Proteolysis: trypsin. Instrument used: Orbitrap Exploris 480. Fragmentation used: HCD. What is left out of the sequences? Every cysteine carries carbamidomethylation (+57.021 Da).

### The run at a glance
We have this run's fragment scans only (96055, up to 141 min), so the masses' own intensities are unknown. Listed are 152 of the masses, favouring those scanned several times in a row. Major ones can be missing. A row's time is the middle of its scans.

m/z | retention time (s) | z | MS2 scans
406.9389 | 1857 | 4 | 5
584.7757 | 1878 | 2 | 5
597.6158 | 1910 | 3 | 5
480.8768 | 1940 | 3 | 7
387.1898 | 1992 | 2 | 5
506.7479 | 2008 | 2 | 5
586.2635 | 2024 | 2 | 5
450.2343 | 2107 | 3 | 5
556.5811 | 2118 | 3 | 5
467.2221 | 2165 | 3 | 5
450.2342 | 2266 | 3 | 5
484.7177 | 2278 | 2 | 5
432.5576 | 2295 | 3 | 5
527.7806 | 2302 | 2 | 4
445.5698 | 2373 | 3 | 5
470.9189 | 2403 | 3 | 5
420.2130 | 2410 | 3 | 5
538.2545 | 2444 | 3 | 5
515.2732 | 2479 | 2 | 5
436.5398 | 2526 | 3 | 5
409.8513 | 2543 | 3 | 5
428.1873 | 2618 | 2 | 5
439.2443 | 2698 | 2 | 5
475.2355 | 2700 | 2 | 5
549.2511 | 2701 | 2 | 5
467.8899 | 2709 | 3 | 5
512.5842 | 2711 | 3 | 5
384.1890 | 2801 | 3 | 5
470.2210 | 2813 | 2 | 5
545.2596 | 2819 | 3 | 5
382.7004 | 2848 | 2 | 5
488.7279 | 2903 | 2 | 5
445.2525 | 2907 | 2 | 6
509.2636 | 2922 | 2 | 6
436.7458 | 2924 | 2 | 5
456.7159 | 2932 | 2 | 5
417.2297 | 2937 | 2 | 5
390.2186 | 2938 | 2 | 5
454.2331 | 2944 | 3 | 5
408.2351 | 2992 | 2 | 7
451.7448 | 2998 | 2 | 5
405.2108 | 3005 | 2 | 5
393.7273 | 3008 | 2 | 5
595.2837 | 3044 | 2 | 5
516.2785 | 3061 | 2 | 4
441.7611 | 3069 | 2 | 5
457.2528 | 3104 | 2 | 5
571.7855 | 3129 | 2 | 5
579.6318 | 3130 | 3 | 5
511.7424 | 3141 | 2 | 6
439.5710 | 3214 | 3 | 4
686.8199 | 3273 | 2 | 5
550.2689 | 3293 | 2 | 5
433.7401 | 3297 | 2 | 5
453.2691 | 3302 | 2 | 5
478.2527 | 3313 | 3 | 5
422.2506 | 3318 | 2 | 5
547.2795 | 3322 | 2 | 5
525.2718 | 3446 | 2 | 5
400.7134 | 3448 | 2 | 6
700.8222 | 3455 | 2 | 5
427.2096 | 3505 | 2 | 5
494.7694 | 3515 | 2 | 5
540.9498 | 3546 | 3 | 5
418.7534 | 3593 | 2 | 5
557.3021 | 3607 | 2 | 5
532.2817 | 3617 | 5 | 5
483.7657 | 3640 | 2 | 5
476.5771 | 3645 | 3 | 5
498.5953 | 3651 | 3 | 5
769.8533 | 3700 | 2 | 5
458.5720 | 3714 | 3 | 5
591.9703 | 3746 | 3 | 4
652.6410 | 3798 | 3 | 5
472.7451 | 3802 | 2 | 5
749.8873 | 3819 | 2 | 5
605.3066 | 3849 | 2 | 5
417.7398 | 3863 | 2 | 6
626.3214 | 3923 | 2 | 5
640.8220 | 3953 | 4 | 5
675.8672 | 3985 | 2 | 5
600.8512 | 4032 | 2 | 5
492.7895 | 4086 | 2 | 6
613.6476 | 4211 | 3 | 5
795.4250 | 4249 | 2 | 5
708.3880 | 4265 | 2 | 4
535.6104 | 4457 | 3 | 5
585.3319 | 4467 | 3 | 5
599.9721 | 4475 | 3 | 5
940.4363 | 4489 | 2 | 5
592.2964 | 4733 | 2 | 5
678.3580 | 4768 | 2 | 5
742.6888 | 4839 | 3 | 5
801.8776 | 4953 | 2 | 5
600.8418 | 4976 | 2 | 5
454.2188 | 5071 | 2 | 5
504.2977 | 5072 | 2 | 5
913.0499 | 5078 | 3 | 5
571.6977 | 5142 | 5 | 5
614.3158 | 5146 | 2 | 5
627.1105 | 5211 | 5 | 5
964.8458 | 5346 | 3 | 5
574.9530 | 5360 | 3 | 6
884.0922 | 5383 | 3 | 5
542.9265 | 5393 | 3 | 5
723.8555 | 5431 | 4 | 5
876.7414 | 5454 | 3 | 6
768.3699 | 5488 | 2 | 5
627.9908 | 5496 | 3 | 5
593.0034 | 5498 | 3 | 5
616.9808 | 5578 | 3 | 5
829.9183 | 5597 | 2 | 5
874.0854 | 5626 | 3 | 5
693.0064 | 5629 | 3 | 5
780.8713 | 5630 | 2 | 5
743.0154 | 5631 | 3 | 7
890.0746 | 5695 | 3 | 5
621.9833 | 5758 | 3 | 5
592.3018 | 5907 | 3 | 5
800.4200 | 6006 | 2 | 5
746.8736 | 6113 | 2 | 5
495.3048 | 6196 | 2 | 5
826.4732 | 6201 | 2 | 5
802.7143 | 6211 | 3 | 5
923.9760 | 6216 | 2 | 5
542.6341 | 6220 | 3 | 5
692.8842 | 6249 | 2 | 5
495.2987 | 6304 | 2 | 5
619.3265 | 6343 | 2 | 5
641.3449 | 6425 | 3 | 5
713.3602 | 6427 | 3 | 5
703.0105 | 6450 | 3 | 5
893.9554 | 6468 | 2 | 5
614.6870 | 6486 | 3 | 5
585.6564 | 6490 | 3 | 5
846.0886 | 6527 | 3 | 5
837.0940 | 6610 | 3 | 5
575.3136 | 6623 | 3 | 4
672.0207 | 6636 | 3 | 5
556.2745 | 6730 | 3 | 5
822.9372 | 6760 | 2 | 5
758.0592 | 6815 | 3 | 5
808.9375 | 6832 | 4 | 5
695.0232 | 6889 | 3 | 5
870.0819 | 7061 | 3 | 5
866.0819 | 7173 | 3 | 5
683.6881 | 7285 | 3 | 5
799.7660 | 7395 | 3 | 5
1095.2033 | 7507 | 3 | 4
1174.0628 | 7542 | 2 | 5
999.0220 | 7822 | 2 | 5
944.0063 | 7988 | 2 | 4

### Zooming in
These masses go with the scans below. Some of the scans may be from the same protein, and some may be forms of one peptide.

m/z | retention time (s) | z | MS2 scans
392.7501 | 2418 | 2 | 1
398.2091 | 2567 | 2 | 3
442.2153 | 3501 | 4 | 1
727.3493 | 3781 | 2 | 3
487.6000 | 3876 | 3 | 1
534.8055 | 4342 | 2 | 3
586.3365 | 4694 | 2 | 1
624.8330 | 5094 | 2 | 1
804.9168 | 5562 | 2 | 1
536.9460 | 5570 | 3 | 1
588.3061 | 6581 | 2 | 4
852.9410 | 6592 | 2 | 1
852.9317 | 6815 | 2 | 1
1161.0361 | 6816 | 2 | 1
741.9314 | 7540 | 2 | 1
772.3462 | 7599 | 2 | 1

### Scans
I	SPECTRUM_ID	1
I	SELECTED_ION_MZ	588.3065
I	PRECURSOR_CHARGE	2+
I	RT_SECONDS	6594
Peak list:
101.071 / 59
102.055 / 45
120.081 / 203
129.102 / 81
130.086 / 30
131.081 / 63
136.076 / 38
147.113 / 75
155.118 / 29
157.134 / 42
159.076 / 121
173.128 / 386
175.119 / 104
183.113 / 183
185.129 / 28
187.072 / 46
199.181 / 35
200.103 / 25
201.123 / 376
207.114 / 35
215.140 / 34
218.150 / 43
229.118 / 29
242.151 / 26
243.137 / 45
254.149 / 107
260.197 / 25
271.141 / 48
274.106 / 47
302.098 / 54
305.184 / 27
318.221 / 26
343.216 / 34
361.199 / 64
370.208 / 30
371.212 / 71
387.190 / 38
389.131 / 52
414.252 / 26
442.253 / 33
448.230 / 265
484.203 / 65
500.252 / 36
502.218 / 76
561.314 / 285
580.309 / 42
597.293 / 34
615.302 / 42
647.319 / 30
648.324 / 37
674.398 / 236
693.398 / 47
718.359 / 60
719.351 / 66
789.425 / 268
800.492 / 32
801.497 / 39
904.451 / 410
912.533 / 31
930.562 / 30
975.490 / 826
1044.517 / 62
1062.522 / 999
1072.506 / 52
Suggested sequence: ISADDLLSWR (confident, 99%)
From: Uncharacterized protein (pRL90032, Q1M8K4, Rhizobium johnstonii)
Peak labels:
mz,ion
175.119,y1 +R
361.199,y2 +W
448.230,y3 +S
561.314,y4 +L
674.398,y5 +L
789.425,y6 +D
904.451,y7 +D
975.490,y8 +A
1062.522,y9 +S
201.123,b2 +IS
387.190,b4 +AD
502.218,b5 +D
615.302,b6 +L
1044.517,y9-H2O
183.113,b2-H2O
254.149,b3-H2O
484.203,b5-H2O
597.293,b6-H2O
173.128,a2
131.081,internal-SA-CO
159.076,internal-SA
187.072,internal-AD
229.118,internal-DL
274.106,internal-SAD
302.098,internal-ADD
389.131,internal-SADD

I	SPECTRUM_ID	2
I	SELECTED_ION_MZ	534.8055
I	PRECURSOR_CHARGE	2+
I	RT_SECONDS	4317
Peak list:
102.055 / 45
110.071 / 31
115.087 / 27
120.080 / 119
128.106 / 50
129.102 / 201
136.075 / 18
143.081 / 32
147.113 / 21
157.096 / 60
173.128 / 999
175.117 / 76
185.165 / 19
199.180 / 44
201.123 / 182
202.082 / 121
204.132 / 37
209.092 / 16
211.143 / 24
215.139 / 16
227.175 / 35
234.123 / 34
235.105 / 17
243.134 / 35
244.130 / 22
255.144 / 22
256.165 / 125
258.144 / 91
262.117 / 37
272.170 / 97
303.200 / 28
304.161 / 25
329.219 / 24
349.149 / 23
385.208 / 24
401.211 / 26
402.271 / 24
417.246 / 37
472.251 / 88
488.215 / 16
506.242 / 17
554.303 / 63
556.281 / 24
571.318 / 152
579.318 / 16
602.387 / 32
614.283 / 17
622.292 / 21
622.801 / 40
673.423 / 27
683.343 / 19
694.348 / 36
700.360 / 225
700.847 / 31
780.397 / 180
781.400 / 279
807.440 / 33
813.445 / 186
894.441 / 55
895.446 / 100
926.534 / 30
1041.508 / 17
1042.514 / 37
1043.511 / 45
Suggested sequence: AAILEVAEPR (confident, 99%)
From: Uncharacterized protein (pRL90032, Q1M8K4, Rhizobium johnstonii)
Peak labels:
mz,ion
175.117,y1 +R
272.170,y2 +P
401.211,y3 +E
472.251,y4 +A
571.318,y5 +V
700.360,y6 +E
813.445,y7 +L
926.534,y8 +I
143.081,b2 +AA
256.165,b3 +I
255.144,y2-NH3
683.343,y6-NH3
115.087,a2
102.055,Imm-E
Further peaks fit a co-eluting peptide: QIAENAGDEASIVVGK/3 at m/z 534.28, with y1 147.113, y2 204.132, y3 303.200, y4 402.271, y6 602.387, y7 673.423

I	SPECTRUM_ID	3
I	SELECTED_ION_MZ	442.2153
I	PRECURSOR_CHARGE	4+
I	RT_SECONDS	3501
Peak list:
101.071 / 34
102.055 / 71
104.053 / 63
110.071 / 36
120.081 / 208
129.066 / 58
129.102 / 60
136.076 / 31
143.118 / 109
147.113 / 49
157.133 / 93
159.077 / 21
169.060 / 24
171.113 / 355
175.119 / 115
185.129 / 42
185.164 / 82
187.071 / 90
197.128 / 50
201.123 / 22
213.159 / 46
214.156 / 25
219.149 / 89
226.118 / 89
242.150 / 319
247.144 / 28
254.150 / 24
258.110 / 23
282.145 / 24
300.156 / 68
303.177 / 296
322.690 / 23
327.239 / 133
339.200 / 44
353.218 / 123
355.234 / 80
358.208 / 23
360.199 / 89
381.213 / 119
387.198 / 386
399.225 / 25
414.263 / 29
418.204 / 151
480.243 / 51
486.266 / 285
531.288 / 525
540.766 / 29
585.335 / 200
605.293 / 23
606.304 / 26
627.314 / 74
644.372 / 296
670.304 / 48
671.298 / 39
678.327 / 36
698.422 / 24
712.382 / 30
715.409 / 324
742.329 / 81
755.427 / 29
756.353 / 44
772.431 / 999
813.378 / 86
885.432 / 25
Suggested sequence: VFDLHPHEVSGGMGQR (doubtful, 35%)
From: ATP-binding cassette domain-containing protein (GR257_28735, A0A7K3VQI3, Rhizobium leguminosarum), if the peptide is right
Peak labels:
mz,ion
175.119,y1 +R
303.177,y2 +Q
360.199,y3 +G
247.144,b2 +VF
219.149,a2
101.071,Imm-Q
102.055,Imm-E
104.053,Imm-M
110.071,Imm-H
120.081,Imm-F

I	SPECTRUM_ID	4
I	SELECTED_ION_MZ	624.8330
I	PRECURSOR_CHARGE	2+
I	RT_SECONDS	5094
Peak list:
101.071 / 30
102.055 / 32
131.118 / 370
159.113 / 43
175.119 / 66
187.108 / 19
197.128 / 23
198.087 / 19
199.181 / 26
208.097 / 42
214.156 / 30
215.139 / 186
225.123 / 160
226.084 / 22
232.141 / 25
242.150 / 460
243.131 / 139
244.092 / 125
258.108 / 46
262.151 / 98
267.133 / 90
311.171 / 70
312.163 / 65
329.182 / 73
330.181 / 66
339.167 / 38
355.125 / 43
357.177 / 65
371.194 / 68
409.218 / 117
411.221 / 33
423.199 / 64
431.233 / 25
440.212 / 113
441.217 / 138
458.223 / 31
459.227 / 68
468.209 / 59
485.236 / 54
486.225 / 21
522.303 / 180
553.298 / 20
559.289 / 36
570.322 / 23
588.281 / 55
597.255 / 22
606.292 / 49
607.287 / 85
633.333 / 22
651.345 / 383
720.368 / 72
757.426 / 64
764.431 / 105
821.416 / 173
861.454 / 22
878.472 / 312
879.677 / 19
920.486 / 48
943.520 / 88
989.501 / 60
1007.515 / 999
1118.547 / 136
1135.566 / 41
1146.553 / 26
Suggested sequence: LQENIELFSR (confident, 99%)
From: Uncharacterized protein (pRL90032, Q1M8K4, Rhizobium johnstonii)
Peak labels:
mz,ion
175.119,y1 +R
262.151,y2 +S
409.218,y3 +F
522.303,y4 +L
651.345,y5 +E
764.431,y6 +I
878.472,y7 +N
1007.515,y8 +E
1135.566,y9 +Q
242.150,b2 +LQ
371.194,b3 +E
485.236,b4 +N
633.333,y5-H2O
861.454,y7-NH3
989.501,y8-H2O
1118.547,y9-NH3
559.289,y9-H2O++
225.123,b2-NH3
468.209,b4-NH3
214.156,a2
226.084,internal-EN-H2O
244.092,internal-EN
258.108,internal-QE
339.167,internal-ENI-H2O
357.177,internal-ENI
101.071,Imm-Q
102.055,Imm-E
Further peaks fit a co-eluting peptide: LESVTLDM[Oxidation]LGR/2 at m/z 625.33, with y2 232.141, b2 243.131, y5 607.287, y6 720.368, y7 821.416, y8 920.486

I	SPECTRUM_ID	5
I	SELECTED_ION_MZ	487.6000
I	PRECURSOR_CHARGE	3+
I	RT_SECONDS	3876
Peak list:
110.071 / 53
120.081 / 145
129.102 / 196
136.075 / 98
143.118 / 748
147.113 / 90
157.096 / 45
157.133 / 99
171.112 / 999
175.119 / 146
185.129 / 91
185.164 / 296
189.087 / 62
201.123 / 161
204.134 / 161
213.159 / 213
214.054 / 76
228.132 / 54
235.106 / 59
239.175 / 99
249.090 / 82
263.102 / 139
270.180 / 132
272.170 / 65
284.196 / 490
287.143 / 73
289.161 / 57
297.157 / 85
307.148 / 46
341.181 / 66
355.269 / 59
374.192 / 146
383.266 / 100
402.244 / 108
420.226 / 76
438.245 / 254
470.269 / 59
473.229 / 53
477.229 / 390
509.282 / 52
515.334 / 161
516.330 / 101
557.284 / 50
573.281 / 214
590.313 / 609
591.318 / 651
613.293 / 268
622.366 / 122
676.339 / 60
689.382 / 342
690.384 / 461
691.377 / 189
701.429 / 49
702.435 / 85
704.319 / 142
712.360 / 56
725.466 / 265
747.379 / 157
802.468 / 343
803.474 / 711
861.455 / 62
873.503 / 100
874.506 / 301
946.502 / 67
Suggested sequence: no reliable match
A peptide near this m/z would explain some peaks: VALVLGSEGK/2 at m/z 486.79, with y1 147.113, b2 171.112, y2 204.134, b3 284.196, b4 383.266, y5 477.229, y6 590.313, y7 689.382, y8 802.468, y9 873.503

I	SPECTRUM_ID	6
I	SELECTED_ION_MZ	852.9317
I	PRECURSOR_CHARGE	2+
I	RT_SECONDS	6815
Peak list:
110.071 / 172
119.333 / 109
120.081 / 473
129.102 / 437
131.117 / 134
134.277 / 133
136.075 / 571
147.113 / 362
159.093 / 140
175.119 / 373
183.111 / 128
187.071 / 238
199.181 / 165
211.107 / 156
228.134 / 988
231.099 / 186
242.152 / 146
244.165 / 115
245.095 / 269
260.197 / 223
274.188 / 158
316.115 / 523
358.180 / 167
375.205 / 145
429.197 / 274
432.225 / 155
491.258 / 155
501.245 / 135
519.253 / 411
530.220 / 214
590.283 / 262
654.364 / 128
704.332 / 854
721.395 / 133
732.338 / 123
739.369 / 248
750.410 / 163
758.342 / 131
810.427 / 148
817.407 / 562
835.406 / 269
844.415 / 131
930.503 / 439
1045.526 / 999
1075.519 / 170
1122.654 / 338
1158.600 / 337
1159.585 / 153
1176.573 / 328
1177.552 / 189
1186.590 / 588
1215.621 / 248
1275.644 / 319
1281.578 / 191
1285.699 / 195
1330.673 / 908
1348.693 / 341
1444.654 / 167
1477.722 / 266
Suggested sequence: LDFNGIDLINASAGER (confident, 99%)
From: ATP-binding cassette domain-containing protein (GR257_28735, A0A7K3VQI3, Rhizobium leguminosarum)
Peak labels:
mz,ion
175.119,y1 +R
432.225,y4 +AGE
519.253,y5 +S
590.283,y6 +A
704.332,y7 +N
817.407,y8 +I
930.503,y9 +L
1045.526,y10 +D
1158.600,y11 +I
1215.621,y12 +G
1186.590,b11
501.245,y5-H2O
211.107,b2-H2O
358.180,b3-H2O
530.220,b5-NH3
758.342,b7-NH3
844.415,p-NH3++
120.081,Imm-F

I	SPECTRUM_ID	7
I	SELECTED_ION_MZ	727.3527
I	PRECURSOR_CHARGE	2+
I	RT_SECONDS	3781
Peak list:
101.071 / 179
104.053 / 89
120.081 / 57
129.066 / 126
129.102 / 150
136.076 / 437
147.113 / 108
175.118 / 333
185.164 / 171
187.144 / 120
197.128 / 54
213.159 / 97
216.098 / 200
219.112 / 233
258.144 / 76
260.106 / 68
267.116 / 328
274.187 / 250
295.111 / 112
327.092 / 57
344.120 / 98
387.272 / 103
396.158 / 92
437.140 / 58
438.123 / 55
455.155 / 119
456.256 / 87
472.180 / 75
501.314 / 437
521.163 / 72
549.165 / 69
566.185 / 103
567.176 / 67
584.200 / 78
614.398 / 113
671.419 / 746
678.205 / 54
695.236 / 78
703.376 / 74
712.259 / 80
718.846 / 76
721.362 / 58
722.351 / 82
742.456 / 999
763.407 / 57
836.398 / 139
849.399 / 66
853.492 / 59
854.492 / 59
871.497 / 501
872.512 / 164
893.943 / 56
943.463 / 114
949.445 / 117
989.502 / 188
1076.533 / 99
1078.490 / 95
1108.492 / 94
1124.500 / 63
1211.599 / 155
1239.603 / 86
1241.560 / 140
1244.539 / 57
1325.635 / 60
Suggested sequence: VLYENTYDSPPR (fairly confident, 90%)
From: Penicillin-binding transpeptidase/transglycosylase protein (RL0153, Q1MN10, Rhizobium johnstonii)
Peak labels:
mz,ion
175.118,y1 +R
456.256,y4 +SPP
949.445,y8
1078.490,y9 +E
1241.560,y10 +Y
213.159,b2 +VL
185.164,a2
718.846,p-NH3++
136.076,Imm-Y
Further peaks fit a co-eluting peptide: SQYSPEPNIYTR/2 at m/z 727.85, with b2 216.098, y6 763.407, y8 989.502, y9 1076.533, y10 1239.603

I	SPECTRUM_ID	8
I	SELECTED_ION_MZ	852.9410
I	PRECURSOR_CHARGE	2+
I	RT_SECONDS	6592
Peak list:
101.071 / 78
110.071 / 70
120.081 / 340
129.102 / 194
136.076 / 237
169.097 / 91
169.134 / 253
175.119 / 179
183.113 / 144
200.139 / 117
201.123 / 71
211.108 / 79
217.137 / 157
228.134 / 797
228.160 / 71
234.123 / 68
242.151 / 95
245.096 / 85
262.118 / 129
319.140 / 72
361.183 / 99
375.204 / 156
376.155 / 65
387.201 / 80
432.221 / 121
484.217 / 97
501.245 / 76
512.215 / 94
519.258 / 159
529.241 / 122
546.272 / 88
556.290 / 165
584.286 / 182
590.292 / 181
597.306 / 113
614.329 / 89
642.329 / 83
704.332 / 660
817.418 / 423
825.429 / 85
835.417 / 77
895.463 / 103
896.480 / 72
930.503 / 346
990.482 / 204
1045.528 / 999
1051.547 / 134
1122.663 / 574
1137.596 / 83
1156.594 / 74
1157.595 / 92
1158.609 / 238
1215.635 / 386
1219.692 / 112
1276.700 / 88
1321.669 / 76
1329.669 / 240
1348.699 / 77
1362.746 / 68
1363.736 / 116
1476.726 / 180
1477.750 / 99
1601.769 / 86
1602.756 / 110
Suggested sequence: LNFNGIDLINASAGER at M+1 (fairly confident, 90%)
Peak labels:
mz,ion
175.119,y1 +R
361.183,y3 +GE
432.221,y4 +A
519.258,y5 +S
590.292,y6 +A
704.332,y7 +N
817.418,y8 +I
930.503,y9 +L
1045.528,y10 +D
1158.609,y11 +I
1215.635,y12 +G
1329.669,y13 +N
228.134,b2 +LN
375.204,b3 +F
546.272,b5 +NG
501.245,y5-H2O
211.108,b2-NH3
529.241,b5-NH3
642.329,b6-NH3
200.139,a2
234.123,internal-NF-CO
262.118,internal-NF
319.140,internal-FNG
120.081,Imm-F

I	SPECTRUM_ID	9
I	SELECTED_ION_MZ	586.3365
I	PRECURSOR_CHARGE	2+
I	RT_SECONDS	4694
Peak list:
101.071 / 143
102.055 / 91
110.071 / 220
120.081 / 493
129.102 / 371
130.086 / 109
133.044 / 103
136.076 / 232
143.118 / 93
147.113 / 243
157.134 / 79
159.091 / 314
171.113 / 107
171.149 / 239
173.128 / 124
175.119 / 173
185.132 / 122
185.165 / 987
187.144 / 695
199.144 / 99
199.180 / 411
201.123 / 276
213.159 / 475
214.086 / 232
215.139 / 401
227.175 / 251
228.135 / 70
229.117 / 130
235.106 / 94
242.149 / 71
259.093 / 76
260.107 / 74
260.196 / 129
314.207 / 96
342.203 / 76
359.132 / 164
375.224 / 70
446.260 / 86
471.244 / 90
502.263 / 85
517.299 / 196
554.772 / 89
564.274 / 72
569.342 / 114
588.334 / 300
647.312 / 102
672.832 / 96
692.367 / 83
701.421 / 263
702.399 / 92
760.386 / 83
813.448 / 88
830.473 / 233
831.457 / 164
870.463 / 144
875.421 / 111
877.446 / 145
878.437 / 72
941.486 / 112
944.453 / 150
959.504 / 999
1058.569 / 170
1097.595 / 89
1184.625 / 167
Suggested sequence: IVEELAAADLK (fairly confident, 90%)
From: ATP-binding cassette domain-containing protein (GR257_28735, A0A7K3VQI3, Rhizobium leguminosarum)
Peak labels:
mz,ion
147.113,y1 +K
260.196,y2 +L
375.224,y3 +D
446.260,y4 +A
517.299,y5 +A
588.334,y6 +A
701.421,y7 +L
830.473,y8 +E
959.504,y9 +E
1058.569,y10 +V
213.159,b2 +IV
342.203,b3 +E
471.244,b4 +E
129.102,y1-H2O
130.086,y1-NH3
941.486,y9-H2O
185.165,a2
314.207,a3
102.055,Imm-E
Further peaks fit a co-eluting peptide: TIVVCSGGLDSVTLAHK/3 at m/z 586.31, with b2 215.139, y5 569.342, y8 870.463, y11 1097.595, y12 1184.625

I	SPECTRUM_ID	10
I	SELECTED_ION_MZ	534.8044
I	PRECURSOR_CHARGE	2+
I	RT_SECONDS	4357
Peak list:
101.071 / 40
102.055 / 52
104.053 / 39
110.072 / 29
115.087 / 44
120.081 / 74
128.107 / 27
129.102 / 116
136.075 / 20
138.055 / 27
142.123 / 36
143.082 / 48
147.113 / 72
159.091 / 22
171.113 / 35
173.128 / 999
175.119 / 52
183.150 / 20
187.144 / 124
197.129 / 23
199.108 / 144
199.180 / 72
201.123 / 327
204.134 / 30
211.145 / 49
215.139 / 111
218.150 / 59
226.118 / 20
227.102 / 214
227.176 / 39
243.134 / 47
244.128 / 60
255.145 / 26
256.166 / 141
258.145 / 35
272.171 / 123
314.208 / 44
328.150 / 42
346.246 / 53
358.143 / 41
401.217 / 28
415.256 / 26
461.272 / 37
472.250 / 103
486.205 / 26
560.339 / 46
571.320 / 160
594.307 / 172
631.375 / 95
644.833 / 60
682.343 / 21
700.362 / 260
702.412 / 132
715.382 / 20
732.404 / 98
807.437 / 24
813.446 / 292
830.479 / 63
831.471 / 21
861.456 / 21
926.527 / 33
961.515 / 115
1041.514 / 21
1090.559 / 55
Same precursor as scan 2. The peaks in common include scan 2's y1, y2, y3, y4, y5, y6, y7 and y8.
Suggested sequence: AAILEVAEPR (confident, 99%)
From: Uncharacterized protein (pRL90032, Q1M8K4, Rhizobium johnstonii)
Peak labels:
mz,ion
175.119,y1 +R
272.171,y2 +P
401.217,y3 +E
472.250,y4 +A
571.320,y5 +V
700.362,y6 +E
813.446,y7 +L
926.527,y8 +I
143.082,b2 +AA
256.166,b3 +I
255.145,y2-NH3
682.343,y6-H2O
115.087,a2
102.055,Imm-E
Further peaks fit a co-eluting peptide: SLITPEMQAAVDKAK/3 at m/z 534.63, with y1 147.113, b2 201.123, y2 218.150, b3 314.208, y3 346.246, b4 415.256, y4 461.272, y5 560.339, y6 631.375, y7 702.412, y9 961.515, y10 1090.559

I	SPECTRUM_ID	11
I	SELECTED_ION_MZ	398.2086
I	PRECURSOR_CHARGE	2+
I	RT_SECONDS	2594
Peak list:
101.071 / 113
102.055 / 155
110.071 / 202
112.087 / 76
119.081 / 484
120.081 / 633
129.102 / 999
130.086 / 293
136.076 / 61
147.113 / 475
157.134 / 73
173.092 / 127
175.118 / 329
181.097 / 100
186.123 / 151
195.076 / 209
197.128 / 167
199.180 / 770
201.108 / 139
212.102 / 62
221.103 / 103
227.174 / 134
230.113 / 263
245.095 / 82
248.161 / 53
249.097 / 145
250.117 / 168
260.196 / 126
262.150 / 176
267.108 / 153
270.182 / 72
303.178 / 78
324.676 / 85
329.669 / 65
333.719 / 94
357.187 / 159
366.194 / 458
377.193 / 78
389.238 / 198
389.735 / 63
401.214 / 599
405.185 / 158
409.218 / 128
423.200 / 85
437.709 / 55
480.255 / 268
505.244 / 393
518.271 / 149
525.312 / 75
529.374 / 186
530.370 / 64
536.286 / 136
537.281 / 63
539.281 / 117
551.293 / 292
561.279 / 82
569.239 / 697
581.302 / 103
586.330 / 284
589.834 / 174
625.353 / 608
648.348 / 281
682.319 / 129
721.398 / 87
Suggested sequence: LISGMM[Oxidation]K (tentative, 50%) or LISGM[Oxidation]MK (tentative, 45%)
These differ only in where the modification sits.
From: Uncharacterized protein (pRL90032, Q1M8K4, Rhizobium johnstonii)
Peak labels, assuming the first:
mz,ion
147.113,y1 +K
569.239,y5
682.319,y6 +I
227.174,b2 +LI
129.102,y1-H2O
130.086,y1-NH3
505.244,y5-CH4SO
199.180,a2
Further peaks fit a co-eluting peptide: M[Oxidation]PAAFSR/2 at m/z 398.19, with y1 175.118, b2 245.095, y2 262.150, y3 409.218, y4 480.255, y5 551.293, y6 648.348

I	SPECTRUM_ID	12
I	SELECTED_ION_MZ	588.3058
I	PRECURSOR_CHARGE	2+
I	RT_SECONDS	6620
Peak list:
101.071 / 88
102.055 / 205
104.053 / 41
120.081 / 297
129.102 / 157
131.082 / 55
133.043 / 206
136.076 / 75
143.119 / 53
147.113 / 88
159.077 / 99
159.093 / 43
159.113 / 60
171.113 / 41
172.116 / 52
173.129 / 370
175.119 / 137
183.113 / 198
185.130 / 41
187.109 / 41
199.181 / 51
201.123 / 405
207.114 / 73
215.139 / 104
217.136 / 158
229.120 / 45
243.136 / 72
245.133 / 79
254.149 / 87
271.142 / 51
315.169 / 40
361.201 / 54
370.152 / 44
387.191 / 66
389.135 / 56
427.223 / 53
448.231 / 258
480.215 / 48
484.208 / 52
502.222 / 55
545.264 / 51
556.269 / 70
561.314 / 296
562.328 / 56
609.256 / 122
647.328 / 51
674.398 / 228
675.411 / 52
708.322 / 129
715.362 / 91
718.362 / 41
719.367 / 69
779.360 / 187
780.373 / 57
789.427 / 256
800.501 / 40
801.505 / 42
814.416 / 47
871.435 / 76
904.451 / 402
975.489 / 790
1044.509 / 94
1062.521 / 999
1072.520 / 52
The same precursor as scan 1 and at about the same time. Shared peaks include scan 1's y2, y3, y4, y5, y6, y7, y8 and y9.
Suggested sequence: ISADDLLSWR (confident, 99%)
From: Uncharacterized protein (pRL90032, Q1M8K4, Rhizobium johnstonii)
Peak labels:
mz,ion
175.119,y1 +R
361.201,y2 +W
448.231,y3 +S
561.314,y4 +L
674.398,y5 +L
789.427,y6 +D
904.451,y7 +D
975.489,y8 +A
1062.521,y9 +S
201.123,b2 +IS
387.191,b4 +AD
1044.509,y9-H2O
183.113,b2-H2O
254.149,b3-H2O
484.208,b5-H2O
173.129,a2
131.082,internal-SA-CO
159.077,internal-SA
229.120,internal-DL
159.093,Imm-W

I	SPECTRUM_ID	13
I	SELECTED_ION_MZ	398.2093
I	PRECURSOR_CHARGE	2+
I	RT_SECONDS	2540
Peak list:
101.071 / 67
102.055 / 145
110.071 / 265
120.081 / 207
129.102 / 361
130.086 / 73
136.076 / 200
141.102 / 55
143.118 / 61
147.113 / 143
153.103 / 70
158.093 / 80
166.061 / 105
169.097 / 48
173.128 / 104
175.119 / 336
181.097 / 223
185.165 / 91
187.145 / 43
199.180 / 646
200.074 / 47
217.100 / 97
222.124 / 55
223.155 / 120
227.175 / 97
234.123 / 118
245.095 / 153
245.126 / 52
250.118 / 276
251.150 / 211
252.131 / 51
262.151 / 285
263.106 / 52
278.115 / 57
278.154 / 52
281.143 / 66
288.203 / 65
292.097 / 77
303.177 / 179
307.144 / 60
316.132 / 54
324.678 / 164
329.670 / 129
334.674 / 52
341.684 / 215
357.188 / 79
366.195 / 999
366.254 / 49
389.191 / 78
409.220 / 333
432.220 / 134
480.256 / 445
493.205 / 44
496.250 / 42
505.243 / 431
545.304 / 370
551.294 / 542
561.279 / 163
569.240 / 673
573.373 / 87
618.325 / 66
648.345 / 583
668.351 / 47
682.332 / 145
Suggested sequence: LISGM[Oxidation]MK (fairly confident, 90%) or LISGMM[Oxidation]K (doubtful, 10%)
These differ only in where the modification sits.
From: Uncharacterized protein (pRL90032, Q1M8K4, Rhizobium johnstonii)
Peak labels, assuming the first:
mz,ion
147.113,y1 +K
278.154,y2 +M
569.240,y5 +SGM[Oxidation]
682.332,y6 +I
227.175,b2 +LI
129.102,y1-H2O
130.086,y1-NH3
505.243,y5-CH4SO
618.325,y6-CH4SO
199.180,a2
Further peaks fit a co-eluting peptide: M[Oxidation]PAAFSR/2 at m/z 398.19, with y1 175.119, b2 245.095, y2 262.151, b3 316.132, y3 409.220, y4 480.256, y5 551.294, y6 648.345

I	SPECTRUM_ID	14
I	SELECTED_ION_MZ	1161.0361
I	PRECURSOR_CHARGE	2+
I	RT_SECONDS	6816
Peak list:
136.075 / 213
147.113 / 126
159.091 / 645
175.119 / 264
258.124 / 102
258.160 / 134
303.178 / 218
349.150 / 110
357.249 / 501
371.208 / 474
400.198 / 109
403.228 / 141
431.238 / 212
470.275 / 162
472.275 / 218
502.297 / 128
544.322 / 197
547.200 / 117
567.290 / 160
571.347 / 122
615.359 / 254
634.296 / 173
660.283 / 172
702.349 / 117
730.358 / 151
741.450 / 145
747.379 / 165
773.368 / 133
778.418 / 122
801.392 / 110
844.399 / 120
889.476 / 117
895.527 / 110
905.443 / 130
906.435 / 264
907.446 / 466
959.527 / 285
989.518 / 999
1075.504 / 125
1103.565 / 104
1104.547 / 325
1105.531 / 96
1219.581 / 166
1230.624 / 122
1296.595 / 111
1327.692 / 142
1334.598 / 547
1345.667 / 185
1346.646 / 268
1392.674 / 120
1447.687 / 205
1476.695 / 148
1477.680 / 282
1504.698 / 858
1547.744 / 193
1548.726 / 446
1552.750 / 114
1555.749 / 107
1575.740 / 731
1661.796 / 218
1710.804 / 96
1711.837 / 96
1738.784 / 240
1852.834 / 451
Suggested sequence: SSGDEALLAMDAGGAN[Deamidated]QMVVIDR (tentative, 40%) or SSGDEALLAMDAGGANQ[Deamidated]MVVIDR (doubtful, 5%)
These differ only in where the modification sits.
From: Uncharacterized protein (pRL90032, Q1M8K4, Rhizobium johnstonii), if the peptide is right
Peak labels, assuming the first:
mz,ion
175.119,y1 +R
403.228,y3 +ID
502.297,y4 +V
1103.565,y10
1346.646,y13 +DAG
1477.680,y14 +M
1548.726,y15 +A
1661.796,y16 +L
547.200,b6
660.283,b7 +L
773.368,b8 +L
844.399,b9 +A

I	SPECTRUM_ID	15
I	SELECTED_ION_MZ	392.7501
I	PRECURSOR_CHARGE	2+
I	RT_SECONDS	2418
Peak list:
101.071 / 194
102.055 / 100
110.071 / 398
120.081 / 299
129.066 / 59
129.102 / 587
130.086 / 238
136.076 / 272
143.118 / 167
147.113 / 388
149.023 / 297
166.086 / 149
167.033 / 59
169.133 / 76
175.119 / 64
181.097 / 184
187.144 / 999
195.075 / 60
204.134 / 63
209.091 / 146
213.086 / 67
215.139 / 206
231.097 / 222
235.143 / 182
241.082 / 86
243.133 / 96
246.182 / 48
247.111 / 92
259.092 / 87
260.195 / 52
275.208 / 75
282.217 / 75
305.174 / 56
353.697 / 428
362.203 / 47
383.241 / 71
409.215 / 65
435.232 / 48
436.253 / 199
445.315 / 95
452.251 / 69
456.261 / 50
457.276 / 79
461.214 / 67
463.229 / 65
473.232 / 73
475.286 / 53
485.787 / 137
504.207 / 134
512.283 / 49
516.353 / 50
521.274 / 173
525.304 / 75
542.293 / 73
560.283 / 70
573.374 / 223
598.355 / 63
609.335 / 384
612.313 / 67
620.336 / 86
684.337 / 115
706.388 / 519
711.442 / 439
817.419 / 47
Suggested sequence: no peptide assigned

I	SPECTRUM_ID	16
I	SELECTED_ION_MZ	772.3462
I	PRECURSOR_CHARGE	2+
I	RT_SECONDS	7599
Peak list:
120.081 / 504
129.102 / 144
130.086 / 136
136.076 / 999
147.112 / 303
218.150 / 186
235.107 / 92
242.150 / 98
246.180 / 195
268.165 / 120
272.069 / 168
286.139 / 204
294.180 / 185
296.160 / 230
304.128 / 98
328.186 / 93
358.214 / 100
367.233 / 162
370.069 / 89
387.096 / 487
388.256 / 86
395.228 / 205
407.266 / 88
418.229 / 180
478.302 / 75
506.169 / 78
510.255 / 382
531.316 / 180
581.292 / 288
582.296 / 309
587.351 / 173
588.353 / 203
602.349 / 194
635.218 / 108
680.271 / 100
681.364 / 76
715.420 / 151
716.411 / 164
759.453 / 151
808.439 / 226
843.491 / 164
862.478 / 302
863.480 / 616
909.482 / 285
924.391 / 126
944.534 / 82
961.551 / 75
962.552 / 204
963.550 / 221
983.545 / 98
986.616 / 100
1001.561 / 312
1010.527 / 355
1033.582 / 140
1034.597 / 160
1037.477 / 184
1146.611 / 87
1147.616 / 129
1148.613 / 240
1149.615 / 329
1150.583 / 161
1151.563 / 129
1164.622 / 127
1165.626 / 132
Suggested sequence: unassigned
A peptide near this m/z would explain some peaks: VGYDMNPFLLYGTAGLAIGDVK/3 at m/z 772.06, with y1 147.112, y2 246.180, y4 418.229, y5 531.316, y6 602.349, b6 680.271, y9 843.491, b8 924.391, y11 1001.561, b9 1037.477, y12 1164.622

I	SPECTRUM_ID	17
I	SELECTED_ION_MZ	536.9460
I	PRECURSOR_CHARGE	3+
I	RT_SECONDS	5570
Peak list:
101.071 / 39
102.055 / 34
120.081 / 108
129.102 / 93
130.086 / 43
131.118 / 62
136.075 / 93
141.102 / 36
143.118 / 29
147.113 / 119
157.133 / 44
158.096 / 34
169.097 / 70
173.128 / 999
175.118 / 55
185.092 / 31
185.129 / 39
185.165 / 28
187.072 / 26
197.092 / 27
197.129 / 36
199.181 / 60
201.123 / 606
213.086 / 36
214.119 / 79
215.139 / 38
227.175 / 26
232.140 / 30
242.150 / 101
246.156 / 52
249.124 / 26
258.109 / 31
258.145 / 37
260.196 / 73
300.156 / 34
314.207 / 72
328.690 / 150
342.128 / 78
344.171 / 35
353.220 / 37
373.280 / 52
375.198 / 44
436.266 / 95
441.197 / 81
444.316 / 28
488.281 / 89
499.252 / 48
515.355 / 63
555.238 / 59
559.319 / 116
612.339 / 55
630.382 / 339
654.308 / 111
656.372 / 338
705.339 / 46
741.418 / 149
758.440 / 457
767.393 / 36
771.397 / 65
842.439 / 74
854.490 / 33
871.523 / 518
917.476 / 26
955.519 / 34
Suggested sequence: VNPDEVLADPALEAR (confident, 99%)
From: Cytochrome c-type biogenesis protein (ccmH, Q1MJC6, Rhizobium johnstonii)
Peak labels:
mz,ion
175.118,y1 +R
246.156,y2 +A
375.198,y3 +E
488.281,y4 +L
559.319,y5 +A
656.372,y6 +P
328.690,y6++
771.397,y7 +D
842.439,y8 +A
955.519,y9 +L
214.119,b2 +VN
555.238,b5 +PDE
654.308,b6 +V
767.393,b7 +L
197.092,b2-NH3
300.156,internal-LAD
342.128,internal-PDE
441.197,internal-PDEV
102.055,Imm-E

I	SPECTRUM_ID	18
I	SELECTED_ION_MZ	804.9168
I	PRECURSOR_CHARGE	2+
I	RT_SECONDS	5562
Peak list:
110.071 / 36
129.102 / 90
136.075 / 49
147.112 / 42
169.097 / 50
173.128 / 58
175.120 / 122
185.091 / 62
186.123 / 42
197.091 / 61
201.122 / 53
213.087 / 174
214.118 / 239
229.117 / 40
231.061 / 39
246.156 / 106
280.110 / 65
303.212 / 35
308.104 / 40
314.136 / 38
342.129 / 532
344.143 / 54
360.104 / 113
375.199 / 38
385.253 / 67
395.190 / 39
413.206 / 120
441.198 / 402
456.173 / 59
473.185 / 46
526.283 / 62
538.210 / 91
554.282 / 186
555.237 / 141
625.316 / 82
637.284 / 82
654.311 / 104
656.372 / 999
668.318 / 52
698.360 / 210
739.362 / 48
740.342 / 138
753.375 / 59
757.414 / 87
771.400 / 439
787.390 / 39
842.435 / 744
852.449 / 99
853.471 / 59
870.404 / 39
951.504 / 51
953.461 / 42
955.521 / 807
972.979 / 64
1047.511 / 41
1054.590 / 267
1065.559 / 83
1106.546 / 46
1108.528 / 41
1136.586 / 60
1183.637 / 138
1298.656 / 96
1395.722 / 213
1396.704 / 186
The same neutral mass as scan 17, in a different charge state and at about the same time. Shared peaks include scan 17's b6, y1, y2, y3, y6, y7, y8 and y9.
Suggested sequence: VNPDEVLADPALEAR (confident, 99%)
From: Cytochrome c-type biogenesis protein (ccmH, Q1MJC6, Rhizobium johnstonii)
Peak labels:
mz,ion
175.120,y1 +R
246.156,y2 +A
375.199,y3 +E
656.372,y6 +PAL
771.400,y7 +D
842.435,y8 +A
955.521,y9 +L
1054.590,y10 +V
1183.637,y11 +E
1298.656,y12 +D
1395.722,y13 +P
698.360,y13++
214.118,b2 +VN
555.237,b5 +PDE
654.311,b6 +V
953.461,b9 +LAD
413.206,y8-NH3++
197.091,b2-NH3
538.210,b5-NH3
637.284,b6-NH3
186.123,a2
169.097,internal-PA
185.091,internal-PD-CO
201.122,internal-EV-CO
213.087,internal-PD
229.117,internal-EV
342.129,internal-PDE
344.143,internal-DEV
441.198,internal-PDEV
456.173,internal-NPDE
554.282,internal-PDEVL
625.316,internal-PDEVLA

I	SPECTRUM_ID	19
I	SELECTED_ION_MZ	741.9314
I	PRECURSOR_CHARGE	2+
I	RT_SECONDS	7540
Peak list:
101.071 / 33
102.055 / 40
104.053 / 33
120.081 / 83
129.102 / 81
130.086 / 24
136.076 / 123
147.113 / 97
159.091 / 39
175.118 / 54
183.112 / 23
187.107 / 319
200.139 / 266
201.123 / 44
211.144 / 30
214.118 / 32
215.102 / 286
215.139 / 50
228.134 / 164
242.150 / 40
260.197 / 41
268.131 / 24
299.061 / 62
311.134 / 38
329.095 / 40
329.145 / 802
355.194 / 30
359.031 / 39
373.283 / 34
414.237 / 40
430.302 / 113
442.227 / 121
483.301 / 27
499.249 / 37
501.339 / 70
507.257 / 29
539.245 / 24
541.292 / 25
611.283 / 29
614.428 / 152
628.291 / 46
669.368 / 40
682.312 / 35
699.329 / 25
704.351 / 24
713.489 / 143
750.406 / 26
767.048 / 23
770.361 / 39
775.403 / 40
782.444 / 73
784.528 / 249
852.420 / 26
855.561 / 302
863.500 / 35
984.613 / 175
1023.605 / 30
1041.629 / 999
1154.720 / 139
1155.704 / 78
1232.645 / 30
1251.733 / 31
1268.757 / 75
Suggested sequence: DVNLGEAAVLAGLLK (confident, 99%)
From: Penicillin-binding transpeptidase/transglycosylase protein (RL0153, Q1MN10, Rhizobium johnstonii)
Peak labels:
mz,ion
147.113,y1 +K
260.197,y2 +L
373.283,y3 +L
430.302,y4 +G
501.339,y5 +A
614.428,y6 +L
713.489,y7 +V
784.528,y8 +A
855.561,y9 +A
984.613,y10 +E
1041.629,y11 +G
1154.720,y12 +L
1268.757,y13 +N
215.102,b2 +DV
329.145,b3 +N
442.227,b4 +L
499.249,b5 +G
628.291,b6 +E
699.329,b7 +A
770.361,b8 +A
129.102,y1-H2O
130.086,y1-NH3
1023.605,y11-H2O
1251.733,y13-NH3
311.134,b3-H2O
682.312,b7-NH3
852.420,b9-NH3
187.107,a2
414.237,a4
200.139,internal-NL-CO
214.118,internal-VN
228.134,internal-NL
242.150,internal-AAV
102.055,Imm-E

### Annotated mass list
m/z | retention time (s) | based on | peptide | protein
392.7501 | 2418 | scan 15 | not assigned | -
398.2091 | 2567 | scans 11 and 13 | LISGM[Oxidation]MK (site uncertain) | Uncharacterized protein (Q1M8K4)
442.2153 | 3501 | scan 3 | VFDLHPHEVSGGMGQR (only a guess) | ATP-binding cassette domain-containing protein (A0A7K3VQI3), if the peptide is right
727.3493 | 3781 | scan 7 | VLYENTYDSPPR | Penicillin-binding transpeptidase/transglycosylase protein (Q1MN10)
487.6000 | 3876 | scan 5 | not assigned | -
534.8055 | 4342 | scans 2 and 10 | AAILEVAEPR | Uncharacterized protein (Q1M8K4)
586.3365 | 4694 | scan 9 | IVEELAAADLK | ATP-binding cassette domain-containing protein (A0A7K3VQI3)
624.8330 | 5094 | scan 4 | LQENIELFSR | Uncharacterized protein (Q1M8K4)
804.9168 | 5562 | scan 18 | VNPDEVLADPALEAR | ccmH
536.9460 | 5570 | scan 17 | VNPDEVLADPALEAR | ccmH
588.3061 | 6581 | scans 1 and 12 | ISADDLLSWR | Uncharacterized protein (Q1M8K4)
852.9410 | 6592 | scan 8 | LNFNGIDLINASAGER at M+1 | -
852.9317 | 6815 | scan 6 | LDFNGIDLINASAGER | ATP-binding cassette domain-containing protein (A0A7K3VQI3)
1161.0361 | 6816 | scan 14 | SSGDEALLAMDAGGAN[Deamidated]QMVVIDR (only a guess) | Uncharacterized protein (Q1M8K4), if the peptide is right
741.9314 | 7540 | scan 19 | DVNLGEAAVLAGLLK | Penicillin-binding transpeptidase/transglycosylase protein (Q1MN10)
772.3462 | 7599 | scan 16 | not assigned | -

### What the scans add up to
- Scans 1, 2, 4, 10, 11, 12 and 13: 4 peptides of Uncharacterized protein (pRL90032, Q1M8K4, Rhizobium johnstonii). These scans cover residues 91-97, 121-130, 137-146 and 165-174 of its 187 residues. Scan 14 may belong here too.
- Scans 6 and 9: 2 peptides of ATP-binding cassette domain-containing protein (GR257_28735, A0A7K3VQI3, Rhizobium leguminosarum). These scans cover residues 68-83 and 232-242 of its 277 residues. Scan 3 may belong here too.
- Scans 7 and 19: 2 peptides of Penicillin-binding transpeptidase/transglycosylase protein (RL0153, Q1MN10, Rhizobium johnstonii). These scans cover residues 258-272 and 550-561 of its 778 residues.